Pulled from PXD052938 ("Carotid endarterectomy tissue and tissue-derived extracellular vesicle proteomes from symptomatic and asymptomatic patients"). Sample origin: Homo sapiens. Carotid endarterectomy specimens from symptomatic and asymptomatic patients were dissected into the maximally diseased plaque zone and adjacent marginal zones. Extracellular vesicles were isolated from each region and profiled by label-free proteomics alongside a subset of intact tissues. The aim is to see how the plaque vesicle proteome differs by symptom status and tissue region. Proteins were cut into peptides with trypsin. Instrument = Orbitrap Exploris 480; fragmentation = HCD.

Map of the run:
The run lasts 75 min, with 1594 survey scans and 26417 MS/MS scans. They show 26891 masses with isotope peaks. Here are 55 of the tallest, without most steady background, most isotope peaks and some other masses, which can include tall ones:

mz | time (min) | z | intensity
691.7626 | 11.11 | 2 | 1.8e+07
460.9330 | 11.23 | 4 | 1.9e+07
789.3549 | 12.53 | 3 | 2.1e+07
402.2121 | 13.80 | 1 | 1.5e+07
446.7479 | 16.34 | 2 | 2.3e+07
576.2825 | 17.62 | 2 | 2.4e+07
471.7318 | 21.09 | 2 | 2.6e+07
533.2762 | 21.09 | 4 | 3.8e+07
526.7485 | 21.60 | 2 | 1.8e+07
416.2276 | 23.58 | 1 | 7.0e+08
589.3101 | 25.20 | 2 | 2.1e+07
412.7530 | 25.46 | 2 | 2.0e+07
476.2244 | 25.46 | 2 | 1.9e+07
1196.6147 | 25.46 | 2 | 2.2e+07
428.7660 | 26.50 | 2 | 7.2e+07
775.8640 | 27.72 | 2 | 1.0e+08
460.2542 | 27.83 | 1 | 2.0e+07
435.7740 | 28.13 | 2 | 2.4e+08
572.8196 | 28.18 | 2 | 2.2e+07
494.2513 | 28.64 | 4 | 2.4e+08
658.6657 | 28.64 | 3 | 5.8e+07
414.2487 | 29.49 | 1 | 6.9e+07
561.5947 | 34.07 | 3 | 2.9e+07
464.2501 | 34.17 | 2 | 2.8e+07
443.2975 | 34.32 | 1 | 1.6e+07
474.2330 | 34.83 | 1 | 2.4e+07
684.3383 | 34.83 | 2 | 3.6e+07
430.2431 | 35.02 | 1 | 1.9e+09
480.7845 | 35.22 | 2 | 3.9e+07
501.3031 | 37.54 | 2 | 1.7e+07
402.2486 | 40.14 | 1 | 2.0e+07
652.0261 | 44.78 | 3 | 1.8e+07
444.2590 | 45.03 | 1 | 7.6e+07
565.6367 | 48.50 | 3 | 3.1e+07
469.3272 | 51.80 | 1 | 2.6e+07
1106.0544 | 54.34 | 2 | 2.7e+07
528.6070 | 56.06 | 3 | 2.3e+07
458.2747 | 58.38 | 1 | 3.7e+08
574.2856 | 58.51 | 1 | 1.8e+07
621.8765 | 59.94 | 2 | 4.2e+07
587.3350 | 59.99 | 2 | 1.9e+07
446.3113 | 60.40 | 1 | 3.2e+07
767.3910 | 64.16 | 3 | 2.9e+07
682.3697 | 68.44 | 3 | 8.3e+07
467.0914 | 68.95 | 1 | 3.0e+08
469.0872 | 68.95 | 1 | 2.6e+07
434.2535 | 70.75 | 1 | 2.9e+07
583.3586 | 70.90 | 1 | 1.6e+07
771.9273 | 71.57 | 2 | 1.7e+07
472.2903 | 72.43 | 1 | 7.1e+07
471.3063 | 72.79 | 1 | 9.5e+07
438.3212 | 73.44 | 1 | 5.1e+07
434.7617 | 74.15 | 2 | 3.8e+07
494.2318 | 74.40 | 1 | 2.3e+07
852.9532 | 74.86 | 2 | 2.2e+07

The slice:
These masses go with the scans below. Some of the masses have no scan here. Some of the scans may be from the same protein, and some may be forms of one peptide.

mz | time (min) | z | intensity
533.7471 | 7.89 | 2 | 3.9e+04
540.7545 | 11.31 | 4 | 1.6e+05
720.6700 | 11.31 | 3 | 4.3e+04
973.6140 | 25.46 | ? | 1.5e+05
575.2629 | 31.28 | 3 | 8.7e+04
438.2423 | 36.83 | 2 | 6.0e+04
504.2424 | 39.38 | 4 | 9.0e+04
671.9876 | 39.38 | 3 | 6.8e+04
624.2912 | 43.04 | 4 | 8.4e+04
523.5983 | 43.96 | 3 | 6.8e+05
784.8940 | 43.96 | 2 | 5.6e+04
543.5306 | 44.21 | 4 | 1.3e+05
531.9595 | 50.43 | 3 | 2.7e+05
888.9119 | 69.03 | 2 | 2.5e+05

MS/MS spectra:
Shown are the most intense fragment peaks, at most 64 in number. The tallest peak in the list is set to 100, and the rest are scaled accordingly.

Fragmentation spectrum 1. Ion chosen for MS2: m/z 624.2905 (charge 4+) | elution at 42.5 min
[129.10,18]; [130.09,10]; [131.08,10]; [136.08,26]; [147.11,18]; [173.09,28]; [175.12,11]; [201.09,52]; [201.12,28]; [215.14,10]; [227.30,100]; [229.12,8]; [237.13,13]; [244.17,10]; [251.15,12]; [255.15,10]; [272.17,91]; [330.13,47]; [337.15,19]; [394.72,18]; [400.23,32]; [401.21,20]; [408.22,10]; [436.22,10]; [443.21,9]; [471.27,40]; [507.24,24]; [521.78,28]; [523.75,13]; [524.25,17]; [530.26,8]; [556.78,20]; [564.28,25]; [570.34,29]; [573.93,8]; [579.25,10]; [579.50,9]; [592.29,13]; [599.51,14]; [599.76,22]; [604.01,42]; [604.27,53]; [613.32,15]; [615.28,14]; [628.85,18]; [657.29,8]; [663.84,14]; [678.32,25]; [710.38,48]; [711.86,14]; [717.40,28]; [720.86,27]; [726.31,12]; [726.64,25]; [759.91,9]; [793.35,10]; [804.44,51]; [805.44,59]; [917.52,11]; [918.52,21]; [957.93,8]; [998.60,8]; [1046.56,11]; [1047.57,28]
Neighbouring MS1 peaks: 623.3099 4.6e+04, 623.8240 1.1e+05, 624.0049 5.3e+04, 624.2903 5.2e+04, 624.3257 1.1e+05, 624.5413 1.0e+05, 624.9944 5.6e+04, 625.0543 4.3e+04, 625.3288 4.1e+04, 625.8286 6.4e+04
What each peak is: {"y1 +R": 175.12, "y2 +P": 272.17, "y3 +E": 401.21, "y4 +Y": 564.28, "y5 +N": 678.32, "y6 +N[+0.9840]": 793.35, "b8 2+": 507.24, "b9 2+ +V": 556.78, "b10 2+ +I": 613.32, "b11 2+ +T": 663.84, "b12 2+ +N": 720.86, "y2-NH3": 255.15, "b12-H2O 2+": 711.86, "imm Y": 136.08}
Possible identities:
- DQTIRFDHVITNM[+15.9949]NN[+0.9840]NYEPR, very likely, 90%
- DQTIRFDHVITNM[+15.9949]N[+0.9840]NNYEPR, long shot, 5%
Protein: Complement C1q subcomponent subunit B (C1QB, P02746)

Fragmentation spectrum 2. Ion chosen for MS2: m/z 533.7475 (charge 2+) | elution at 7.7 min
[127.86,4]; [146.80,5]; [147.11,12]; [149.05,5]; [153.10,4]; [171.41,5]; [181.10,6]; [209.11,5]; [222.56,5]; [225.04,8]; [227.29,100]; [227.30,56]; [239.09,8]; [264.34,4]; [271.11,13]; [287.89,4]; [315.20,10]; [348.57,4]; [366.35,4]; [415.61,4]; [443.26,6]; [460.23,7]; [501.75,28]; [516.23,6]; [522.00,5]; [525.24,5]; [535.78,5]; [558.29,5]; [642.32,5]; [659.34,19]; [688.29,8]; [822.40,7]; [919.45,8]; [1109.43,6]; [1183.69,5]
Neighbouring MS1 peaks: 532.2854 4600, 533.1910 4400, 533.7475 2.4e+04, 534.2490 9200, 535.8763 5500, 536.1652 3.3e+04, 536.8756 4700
What each peak is: {"y1 +K": 147.11, "y3 +PA": 315.20, "y4 +Q": 443.26, "y5 +D": 558.29, "y6 +T": 659.34, "y7 +Y": 822.40, "y8 +P": 919.45, "y8 2+": 460.23, "b2-CH4SO": 181.10, "b6-CH4SO": 688.29, "precursor-CH4SO 2+": 501.75}
Possible identities:
- M[+15.9949]PYTDQPAK, near certain, 99%
Protein: Integrin alpha-8 (ITGA8, P53708)

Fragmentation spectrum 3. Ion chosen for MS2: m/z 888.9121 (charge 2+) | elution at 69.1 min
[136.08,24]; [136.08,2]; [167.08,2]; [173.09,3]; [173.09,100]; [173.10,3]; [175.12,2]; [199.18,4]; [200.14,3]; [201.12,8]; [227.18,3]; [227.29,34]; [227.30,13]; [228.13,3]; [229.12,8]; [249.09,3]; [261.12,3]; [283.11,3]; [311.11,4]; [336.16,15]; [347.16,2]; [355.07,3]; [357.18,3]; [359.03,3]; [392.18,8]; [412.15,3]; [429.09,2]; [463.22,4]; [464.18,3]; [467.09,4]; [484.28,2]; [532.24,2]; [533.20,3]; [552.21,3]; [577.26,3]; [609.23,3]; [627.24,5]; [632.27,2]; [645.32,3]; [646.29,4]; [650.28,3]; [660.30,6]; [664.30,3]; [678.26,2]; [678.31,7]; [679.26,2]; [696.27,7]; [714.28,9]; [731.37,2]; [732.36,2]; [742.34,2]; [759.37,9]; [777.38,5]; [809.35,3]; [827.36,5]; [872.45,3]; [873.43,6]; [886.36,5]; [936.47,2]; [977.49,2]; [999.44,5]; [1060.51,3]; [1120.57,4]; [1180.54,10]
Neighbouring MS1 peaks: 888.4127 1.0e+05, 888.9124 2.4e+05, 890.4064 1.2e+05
What each peak is: no ion series assigned
Possible identities: unidentified

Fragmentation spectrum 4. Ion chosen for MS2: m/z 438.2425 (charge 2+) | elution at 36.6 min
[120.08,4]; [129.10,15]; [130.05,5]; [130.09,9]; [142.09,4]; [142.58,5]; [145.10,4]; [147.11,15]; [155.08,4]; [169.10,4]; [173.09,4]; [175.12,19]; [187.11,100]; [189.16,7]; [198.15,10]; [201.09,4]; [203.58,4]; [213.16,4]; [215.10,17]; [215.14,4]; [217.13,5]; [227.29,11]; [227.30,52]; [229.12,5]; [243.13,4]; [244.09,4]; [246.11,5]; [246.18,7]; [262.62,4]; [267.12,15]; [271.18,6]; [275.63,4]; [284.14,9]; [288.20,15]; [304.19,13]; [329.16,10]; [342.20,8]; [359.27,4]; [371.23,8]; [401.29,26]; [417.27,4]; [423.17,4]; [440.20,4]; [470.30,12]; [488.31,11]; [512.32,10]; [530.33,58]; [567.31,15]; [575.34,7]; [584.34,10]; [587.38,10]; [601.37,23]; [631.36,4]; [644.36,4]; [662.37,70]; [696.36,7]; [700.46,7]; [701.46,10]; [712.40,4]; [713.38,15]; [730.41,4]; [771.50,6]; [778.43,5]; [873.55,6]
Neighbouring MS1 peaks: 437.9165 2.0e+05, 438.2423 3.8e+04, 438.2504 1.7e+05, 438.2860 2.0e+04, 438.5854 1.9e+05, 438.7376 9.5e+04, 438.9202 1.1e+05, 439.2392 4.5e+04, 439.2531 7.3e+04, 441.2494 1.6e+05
What each peak is: {"y1 +K": 147.11, "y2 +V": 246.18, "y5 +TFH": 631.36, "y6 +F": 778.43, "y1-H2O": 129.10, "y1-NH3": 130.09, "a2": 217.13, "imm F": 120.08}
Possible identities:
- PFTFHVK, toss-up, 60%
Protein: Caveolae-associated protein 1 (CAVIN1, Q6NZI2), if the peptide is right

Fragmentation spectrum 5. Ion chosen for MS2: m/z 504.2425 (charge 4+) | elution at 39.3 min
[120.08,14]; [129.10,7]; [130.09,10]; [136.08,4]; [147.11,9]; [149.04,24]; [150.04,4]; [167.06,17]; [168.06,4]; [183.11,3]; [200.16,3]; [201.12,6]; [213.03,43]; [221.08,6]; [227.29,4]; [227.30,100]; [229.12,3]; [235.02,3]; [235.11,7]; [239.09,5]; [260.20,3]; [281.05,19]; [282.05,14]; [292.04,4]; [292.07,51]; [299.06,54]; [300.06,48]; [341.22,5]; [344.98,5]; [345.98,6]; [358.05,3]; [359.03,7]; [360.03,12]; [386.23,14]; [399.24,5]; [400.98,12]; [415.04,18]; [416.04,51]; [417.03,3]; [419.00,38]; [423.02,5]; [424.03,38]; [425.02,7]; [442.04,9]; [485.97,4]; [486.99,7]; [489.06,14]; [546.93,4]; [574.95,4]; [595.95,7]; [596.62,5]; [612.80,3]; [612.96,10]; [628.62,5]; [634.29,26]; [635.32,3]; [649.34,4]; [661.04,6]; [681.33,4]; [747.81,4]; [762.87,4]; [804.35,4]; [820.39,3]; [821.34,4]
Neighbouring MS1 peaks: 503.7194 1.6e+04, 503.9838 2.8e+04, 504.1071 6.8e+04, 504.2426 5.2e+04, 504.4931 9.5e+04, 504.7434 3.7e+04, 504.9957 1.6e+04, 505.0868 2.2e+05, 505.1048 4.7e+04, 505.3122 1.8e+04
What each peak is: {"y1 +K": 147.11, "y2 +L": 260.20, "y10 2+": 612.80, "y11 2+ +H": 681.33, "y12 2+ +Y": 762.87, "y13 3+ +N": 546.93, "y14 3+ +F": 595.95, "y15 3+ +D": 634.29, "b2 +LD": 229.12, "b13 2+": 804.35, "y1-H2O": 129.10, "y1-NH3": 130.09, "y11-CH4SO 2+": 649.34, "a2": 201.12, "imm F": 120.08, "imm Y": 136.08}
Possible identities:
- LDFNYHRQEGM[+15.9949]EAFLK, very likely, 90%
Protein: Carboxypeptidase M (CPM, P14384)

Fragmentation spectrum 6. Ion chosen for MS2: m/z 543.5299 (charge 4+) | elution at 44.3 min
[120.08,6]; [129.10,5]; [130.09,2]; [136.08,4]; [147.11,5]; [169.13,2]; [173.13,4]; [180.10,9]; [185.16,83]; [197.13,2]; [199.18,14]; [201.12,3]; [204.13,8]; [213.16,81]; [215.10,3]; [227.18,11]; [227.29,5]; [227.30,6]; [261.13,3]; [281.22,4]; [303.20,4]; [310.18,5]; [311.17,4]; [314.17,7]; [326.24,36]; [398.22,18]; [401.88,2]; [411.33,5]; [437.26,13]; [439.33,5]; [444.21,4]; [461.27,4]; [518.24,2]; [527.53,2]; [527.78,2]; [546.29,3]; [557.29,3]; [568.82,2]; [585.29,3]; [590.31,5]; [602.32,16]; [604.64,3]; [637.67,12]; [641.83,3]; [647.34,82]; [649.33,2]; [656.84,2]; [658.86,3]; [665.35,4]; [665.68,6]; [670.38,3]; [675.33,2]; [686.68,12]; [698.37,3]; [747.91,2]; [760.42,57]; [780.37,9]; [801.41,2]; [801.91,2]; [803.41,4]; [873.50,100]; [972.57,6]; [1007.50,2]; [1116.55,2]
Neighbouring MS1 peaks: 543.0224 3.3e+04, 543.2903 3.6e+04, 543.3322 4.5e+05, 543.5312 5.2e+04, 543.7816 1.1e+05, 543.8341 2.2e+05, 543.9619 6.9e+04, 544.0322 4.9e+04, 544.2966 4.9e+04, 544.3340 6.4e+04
What each peak is: {"y1 +K": 147.11, "y2 +Y": 310.18, "y6 2+": 398.22, "y9 2+ +LLD": 568.82, "y15 3+": 604.64, "y16 3+ +V": 637.67, "y17 3+ +M[+15.9949]": 686.68, "b2 +IM[+15.9949]": 261.13, "b9 2+": 518.24, "y1-H2O": 129.10, "y1-NH3": 130.09, "b2-CH4SO": 197.13, "precursor-CH4SO 4+": 527.53, "imm Y": 136.08, "precursor-CH4SO 4+ isotope": 527.78}
Possible identities:
- IM[+15.9949]VSRSETDLLDIRSEYK, very likely, 90%
Protein: Annexin A11 (ANXA11, P50995)
Likely co-fragmented peptide: LVLLGESAVGK [z=2] - y2 204.13, b2 213.16, y3 303.20, b3 326.24, b4 439.33, y5 461.27, y6 590.31, y7 647.34, y8 760.42, y9 873.50, y10 972.57

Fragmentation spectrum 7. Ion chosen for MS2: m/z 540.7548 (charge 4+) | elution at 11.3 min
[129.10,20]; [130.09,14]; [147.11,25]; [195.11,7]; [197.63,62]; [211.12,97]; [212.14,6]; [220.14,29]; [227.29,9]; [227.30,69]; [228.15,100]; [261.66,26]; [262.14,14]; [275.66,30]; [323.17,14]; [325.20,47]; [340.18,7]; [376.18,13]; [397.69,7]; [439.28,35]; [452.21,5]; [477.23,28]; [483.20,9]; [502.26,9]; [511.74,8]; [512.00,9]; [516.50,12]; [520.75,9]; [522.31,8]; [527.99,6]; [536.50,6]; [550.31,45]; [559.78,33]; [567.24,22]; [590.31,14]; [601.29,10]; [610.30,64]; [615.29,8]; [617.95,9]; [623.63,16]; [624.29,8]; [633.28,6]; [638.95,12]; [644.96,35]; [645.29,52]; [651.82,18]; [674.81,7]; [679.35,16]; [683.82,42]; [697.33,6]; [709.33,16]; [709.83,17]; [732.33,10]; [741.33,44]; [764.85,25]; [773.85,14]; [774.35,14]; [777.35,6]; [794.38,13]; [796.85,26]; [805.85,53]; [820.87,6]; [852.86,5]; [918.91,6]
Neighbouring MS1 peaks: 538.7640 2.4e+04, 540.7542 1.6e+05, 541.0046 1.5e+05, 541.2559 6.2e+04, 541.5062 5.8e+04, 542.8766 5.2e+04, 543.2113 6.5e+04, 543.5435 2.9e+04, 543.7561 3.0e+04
What each peak is: {"y1 +K": 147.11, "y2 +D": 262.14, "y3 +N": 376.18, "y4 +T": 477.23, "y5 +L": 590.31, "y8 2+ +REQ": 502.26, "y9 2+ +D": 559.78, "y10 2+ +T": 610.30, "y11 2+ +M[+15.9949]": 683.82, "y12 2+ +D": 741.33, "y13 2+ +E": 805.85, "y16 3+ +PPQ": 644.96, "b2 +AR": 228.15, "b3 +P": 325.20, "b5 +PQ": 550.31, "b5 2+": 275.66, "b6 +E": 679.35, "b6 2+": 340.18, "b7 +D": 794.38, "b7 2+": 397.69, "y1-H2O": 129.10, "y1-NH3": 130.09, "y10-H2O 2+": 601.29, "y11-CH4SO 2+": 651.82, "y11-H2O 2+": 674.81, "y12-CH4SO 2+": 709.33, "y12-H2O 2+": 732.33, "y13-CH4SO 2+": 773.85, "y13-H2O 2+": 796.85, "b2-NH3": 211.12, "b7-NH3": 777.35, "a5": 522.31, "precursor-NH3 4+": 536.50, "internal PP": 195.11, "internal PPQ": 323.17, "internal PPQE": 452.21, "internal PPQED": 567.24, "y16 3+ isotope": 645.29, "y12-CH4SO 2+ isotope": 709.83, "y13-CH4SO 2+ isotope": 774.35}
Possible identities:
- ARPPQEDM[+15.9949]TDREQLTNDK, near certain, 99%
Protein: Integrin alpha-8 (ITGA8, P53708)

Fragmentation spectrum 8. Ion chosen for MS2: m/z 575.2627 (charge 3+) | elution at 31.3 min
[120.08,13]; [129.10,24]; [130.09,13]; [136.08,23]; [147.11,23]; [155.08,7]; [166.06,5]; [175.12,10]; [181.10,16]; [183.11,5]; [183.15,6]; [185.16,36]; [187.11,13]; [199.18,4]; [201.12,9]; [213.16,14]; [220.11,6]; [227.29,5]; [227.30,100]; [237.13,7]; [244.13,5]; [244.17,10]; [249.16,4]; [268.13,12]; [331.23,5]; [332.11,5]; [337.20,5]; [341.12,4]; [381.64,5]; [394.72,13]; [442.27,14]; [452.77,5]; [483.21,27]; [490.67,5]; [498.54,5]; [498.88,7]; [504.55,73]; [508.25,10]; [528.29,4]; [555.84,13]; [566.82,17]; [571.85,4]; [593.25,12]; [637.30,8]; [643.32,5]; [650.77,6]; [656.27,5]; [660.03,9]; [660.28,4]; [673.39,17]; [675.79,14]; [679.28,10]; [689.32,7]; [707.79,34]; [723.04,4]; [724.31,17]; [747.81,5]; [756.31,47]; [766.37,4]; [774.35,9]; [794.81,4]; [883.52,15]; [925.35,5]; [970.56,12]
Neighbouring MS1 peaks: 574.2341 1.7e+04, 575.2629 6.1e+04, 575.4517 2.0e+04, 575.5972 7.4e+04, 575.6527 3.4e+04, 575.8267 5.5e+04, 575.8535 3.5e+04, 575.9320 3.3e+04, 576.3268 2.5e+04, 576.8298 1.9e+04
What each peak is: {"y1 +R": 175.12, "y4 +GFE": 508.25, "y5 +E": 637.30, "y6 +H": 774.35, "y9 2+ +TYM[+15.9949]": 593.25, "y10 2+ +D": 650.77, "y11 2+ +G": 679.28, "y12 2+ +G": 707.79, "y13 2+ +P": 756.31, "y13 3+": 504.55, "b2 +VL": 213.16, "y12-CH4SO 2+": 675.79, "y13-CH4SO 2+": 724.31, "y13-NH3 2+": 747.81, "a2": 185.16, "imm F": 120.08, "imm Y": 136.08}
Possible identities:
- VLPGGDTYM[+15.9949]HEGFER, near certain, 99%
Protein: Anthrax toxin receptor 1 (ANTXR1, Q9H6X2)

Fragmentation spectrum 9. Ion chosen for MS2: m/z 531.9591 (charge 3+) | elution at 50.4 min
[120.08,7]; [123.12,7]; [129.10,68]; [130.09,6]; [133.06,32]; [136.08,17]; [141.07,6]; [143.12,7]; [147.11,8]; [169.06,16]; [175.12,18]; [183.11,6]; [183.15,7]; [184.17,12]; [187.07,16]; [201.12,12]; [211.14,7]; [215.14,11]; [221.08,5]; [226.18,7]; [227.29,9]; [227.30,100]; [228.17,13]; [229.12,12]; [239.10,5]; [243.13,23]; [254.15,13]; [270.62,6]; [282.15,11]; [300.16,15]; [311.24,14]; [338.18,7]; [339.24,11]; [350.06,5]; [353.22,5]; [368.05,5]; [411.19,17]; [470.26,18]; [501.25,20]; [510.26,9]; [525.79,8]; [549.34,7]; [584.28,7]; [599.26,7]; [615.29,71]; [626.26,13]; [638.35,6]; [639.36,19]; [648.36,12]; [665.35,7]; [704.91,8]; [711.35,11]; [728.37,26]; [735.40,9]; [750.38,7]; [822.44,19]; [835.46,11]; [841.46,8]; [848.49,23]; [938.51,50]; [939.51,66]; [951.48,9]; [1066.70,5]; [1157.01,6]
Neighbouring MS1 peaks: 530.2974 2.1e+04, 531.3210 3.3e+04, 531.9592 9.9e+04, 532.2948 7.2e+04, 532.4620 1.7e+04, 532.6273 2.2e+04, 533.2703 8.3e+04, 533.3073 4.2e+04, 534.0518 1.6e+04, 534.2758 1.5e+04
What each peak is: {"y1 +R": 175.12, "y2 +Y": 338.18, "y3 +Y": 501.25, "y4 +N": 615.29, "y5 +L": 728.37, "y6 +I": 841.46, "y7 +P": 938.51, "b2 +EG": 187.07, "b3 +L": 300.16, "y5-NH3": 711.35, "b2-H2O": 169.06, "b3-H2O": 282.15, "b4-H2O": 411.19, "b5-H2O": 510.26, "b6-H2O": 638.35, "b7-H2O": 735.40, "b8-H2O": 848.49, "internal KPI": 339.24, "imm Y": 136.08}
Possible identities:
- EGLEVKPILNYYR, near certain, 99%
Protein: Integrin alpha-8 (ITGA8, P53708)

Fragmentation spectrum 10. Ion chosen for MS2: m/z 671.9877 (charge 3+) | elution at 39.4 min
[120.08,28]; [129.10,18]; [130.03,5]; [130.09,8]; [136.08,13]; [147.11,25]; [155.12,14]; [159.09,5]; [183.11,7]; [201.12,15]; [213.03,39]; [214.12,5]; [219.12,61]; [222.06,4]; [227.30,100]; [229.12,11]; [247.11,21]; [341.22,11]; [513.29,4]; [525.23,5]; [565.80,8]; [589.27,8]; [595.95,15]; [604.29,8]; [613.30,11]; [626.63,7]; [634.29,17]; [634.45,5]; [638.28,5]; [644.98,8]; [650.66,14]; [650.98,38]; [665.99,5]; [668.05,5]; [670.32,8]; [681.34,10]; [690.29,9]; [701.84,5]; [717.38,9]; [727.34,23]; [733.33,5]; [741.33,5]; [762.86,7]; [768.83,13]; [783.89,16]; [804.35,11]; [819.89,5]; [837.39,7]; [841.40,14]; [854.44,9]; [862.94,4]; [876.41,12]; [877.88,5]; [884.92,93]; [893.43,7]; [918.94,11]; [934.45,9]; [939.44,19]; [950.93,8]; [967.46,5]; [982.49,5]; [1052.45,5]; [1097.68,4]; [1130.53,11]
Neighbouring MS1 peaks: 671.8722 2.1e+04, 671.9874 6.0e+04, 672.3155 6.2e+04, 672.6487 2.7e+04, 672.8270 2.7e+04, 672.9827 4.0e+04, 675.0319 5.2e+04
Same neutral mass as scan 5, at another charge and at about the same time. Recurring here: scan 5's b2, b13 2+, y1, y11 2+, y12 2+, y14 3+ and y15 3+.
What each peak is: {"y1 +K": 147.11, "y11 2+": 681.34, "y12 2+ +Y": 762.86, "y13 2+ +N": 819.89, "y14 2+ +F": 893.43, "y14 3+": 595.95, "y15 2+ +D": 950.93, "y15 3+": 634.29, "b2 +LD": 229.12, "b12 2+": 768.83, "b13 2+ +A": 804.35, "b14 2+ +F": 877.88, "y1-H2O": 129.10, "y1-NH3": 130.09, "y10-NH3 2+": 604.29, "y14-NH3 2+": 884.92, "y15-CH4SO 2+": 918.94, "a2": 201.12, "precursor-CH4SO 3+": 650.66, "precursor-H2O 3+": 665.99, "imm F": 120.08, "imm Y": 136.08}
Possible identities:
- LDFNYHRQEGM[+15.9949]EAFLK, near certain, 98%
Protein: Carboxypeptidase M (CPM, P14384)

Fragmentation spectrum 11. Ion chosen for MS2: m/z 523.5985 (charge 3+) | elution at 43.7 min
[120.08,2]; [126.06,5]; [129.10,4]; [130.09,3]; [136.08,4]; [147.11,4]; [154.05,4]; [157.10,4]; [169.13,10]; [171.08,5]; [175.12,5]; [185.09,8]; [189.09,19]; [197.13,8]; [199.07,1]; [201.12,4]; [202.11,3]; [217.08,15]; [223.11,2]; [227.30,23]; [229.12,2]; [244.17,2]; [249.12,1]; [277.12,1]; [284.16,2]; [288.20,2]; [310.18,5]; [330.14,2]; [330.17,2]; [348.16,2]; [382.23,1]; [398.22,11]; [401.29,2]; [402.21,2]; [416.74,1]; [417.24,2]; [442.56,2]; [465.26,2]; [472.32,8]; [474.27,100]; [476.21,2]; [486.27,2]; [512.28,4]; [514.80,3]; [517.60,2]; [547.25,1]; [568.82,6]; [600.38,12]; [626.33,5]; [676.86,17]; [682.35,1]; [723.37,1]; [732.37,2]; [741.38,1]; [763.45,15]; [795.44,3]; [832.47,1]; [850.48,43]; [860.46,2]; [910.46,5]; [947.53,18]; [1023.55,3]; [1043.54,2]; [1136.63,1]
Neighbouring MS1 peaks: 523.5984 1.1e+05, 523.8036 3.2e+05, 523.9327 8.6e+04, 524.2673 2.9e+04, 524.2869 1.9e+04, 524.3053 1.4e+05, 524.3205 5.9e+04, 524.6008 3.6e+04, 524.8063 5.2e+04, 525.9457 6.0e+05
Against scan 6, the neutral mass is about 602.32 Da lighter. Shared peaks include that scan's y1, y2, y6 2+ and y9 2+.
What each peak is: {"y1 +K": 147.11, "y2 +Y": 310.18, "y5 +RSE": 682.35, "y6 +I": 795.44, "y6 2+": 398.22, "y7 +D": 910.46, "y8 +L": 1023.55, "y8 2+": 512.28, "y9 +L": 1136.63, "y9 2+": 568.82, "y10 2+ +D": 626.33, "y11 2+ +T": 676.86, "y12 2+ +E": 741.38, "b2 +SE": 217.08, "b9": 1043.54, "y1-H2O": 129.10, "y1-NH3": 130.09, "y12-H2O 2+": 732.37, "b2-H2O": 199.07, "a2": 189.09, "precursor-H2O 3+": 517.60, "internal TDL": 330.17, "internal IRSE": 486.27, "imm Y": 136.08}
Possible identities:
- SETDLLDIRSEYK, near certain, 99%
Protein: Annexin A11 (ANXA11, P50995)
Likely co-fragmented peptide: VPSYQALLR [z=2] - y1 175.12, b2 197.13, b3 284.16, y2 288.20, y3 401.29, y4 472.32, y5 600.38, y6 763.45, y7 850.48, y8 947.53

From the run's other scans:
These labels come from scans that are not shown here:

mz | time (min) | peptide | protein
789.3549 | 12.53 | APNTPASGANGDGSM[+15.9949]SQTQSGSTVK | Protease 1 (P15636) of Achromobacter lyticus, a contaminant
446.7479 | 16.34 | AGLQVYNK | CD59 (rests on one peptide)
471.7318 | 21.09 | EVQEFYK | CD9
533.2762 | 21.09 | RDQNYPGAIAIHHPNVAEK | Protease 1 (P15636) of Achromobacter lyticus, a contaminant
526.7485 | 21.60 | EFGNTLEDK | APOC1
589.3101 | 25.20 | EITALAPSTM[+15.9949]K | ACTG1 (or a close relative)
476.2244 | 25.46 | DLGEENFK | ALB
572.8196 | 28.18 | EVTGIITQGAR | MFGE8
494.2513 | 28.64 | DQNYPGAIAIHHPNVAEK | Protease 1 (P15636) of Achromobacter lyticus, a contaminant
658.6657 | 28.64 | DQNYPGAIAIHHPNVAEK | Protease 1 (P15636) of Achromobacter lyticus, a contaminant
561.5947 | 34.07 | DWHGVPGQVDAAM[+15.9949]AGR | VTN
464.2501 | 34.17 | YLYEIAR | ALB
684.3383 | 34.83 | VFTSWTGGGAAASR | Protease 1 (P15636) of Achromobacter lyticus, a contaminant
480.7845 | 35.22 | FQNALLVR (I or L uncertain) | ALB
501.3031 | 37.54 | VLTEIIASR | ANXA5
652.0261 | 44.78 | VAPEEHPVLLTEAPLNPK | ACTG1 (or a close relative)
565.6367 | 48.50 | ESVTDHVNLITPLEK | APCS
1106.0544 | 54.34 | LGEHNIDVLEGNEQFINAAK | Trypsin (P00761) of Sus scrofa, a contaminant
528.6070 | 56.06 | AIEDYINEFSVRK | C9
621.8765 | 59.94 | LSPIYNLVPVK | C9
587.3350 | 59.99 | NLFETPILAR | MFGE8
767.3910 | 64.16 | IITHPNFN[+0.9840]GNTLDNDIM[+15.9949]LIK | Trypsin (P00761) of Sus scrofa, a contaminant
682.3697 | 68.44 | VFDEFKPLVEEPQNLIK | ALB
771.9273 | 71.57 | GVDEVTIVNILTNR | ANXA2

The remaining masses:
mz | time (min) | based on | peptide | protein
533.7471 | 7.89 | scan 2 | M[+15.9949]PYTDQPAK | ITGA8
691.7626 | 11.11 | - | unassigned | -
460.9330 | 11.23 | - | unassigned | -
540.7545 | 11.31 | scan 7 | ARPPQEDM[+15.9949]TDREQLTNDK | ITGA8
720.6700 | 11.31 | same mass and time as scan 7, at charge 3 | ARPPQEDM[+15.9949]TDREQLTNDK | ITGA8
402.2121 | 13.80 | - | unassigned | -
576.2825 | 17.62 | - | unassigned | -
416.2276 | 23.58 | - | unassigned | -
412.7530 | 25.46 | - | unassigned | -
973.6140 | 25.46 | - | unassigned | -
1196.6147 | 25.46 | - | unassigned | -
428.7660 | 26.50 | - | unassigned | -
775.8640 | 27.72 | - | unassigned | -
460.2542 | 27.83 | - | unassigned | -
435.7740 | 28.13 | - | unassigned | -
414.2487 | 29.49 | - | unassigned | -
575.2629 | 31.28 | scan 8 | VLPGGDTYM[+15.9949]HEGFER | ANTXR1
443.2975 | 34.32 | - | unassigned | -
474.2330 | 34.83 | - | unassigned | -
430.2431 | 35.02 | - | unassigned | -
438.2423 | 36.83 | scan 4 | PFTFHVK (uncertain) | CAVIN1, if the peptide is right
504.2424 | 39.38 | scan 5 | LDFNYHRQEGM[+15.9949]EAFLK | CPM
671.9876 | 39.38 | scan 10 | LDFNYHRQEGM[+15.9949]EAFLK | CPM
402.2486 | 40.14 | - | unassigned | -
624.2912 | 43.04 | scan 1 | DQTIRFDHVITNM[+15.9949]NN[+0.9840]NYEPR (site uncertain) | C1QB
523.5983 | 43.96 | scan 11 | SETDLLDIRSEYK | ANXA11
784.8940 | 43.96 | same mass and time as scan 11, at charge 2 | SETDLLDIRSEYK | ANXA11
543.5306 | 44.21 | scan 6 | IM[+15.9949]VSRSETDLLDIRSEYK | ANXA11
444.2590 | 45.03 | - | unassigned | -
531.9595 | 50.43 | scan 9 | EGLEVKPILNYYR | ITGA8
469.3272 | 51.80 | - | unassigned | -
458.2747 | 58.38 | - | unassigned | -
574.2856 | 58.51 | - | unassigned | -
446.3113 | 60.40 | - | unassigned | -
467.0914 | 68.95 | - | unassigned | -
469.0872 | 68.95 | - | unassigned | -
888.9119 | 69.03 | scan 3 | unassigned | -
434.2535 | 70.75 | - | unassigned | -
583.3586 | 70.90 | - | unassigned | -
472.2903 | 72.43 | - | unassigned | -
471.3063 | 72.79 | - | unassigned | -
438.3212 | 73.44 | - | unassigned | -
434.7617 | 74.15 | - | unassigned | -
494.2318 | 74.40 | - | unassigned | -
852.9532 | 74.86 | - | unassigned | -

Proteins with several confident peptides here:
- Scans 2, 7 and 9: 3 peptides of Integrin alpha-8 (ITGA8, P53708). These scans cover residues 615-627, 979-987 and 1042-1059 of its 1063 residues.
- Scans 6 and 11: 2 peptides of Annexin A11 (ANXA11, P50995). These scans cover residues 457-474 of its 505 residues.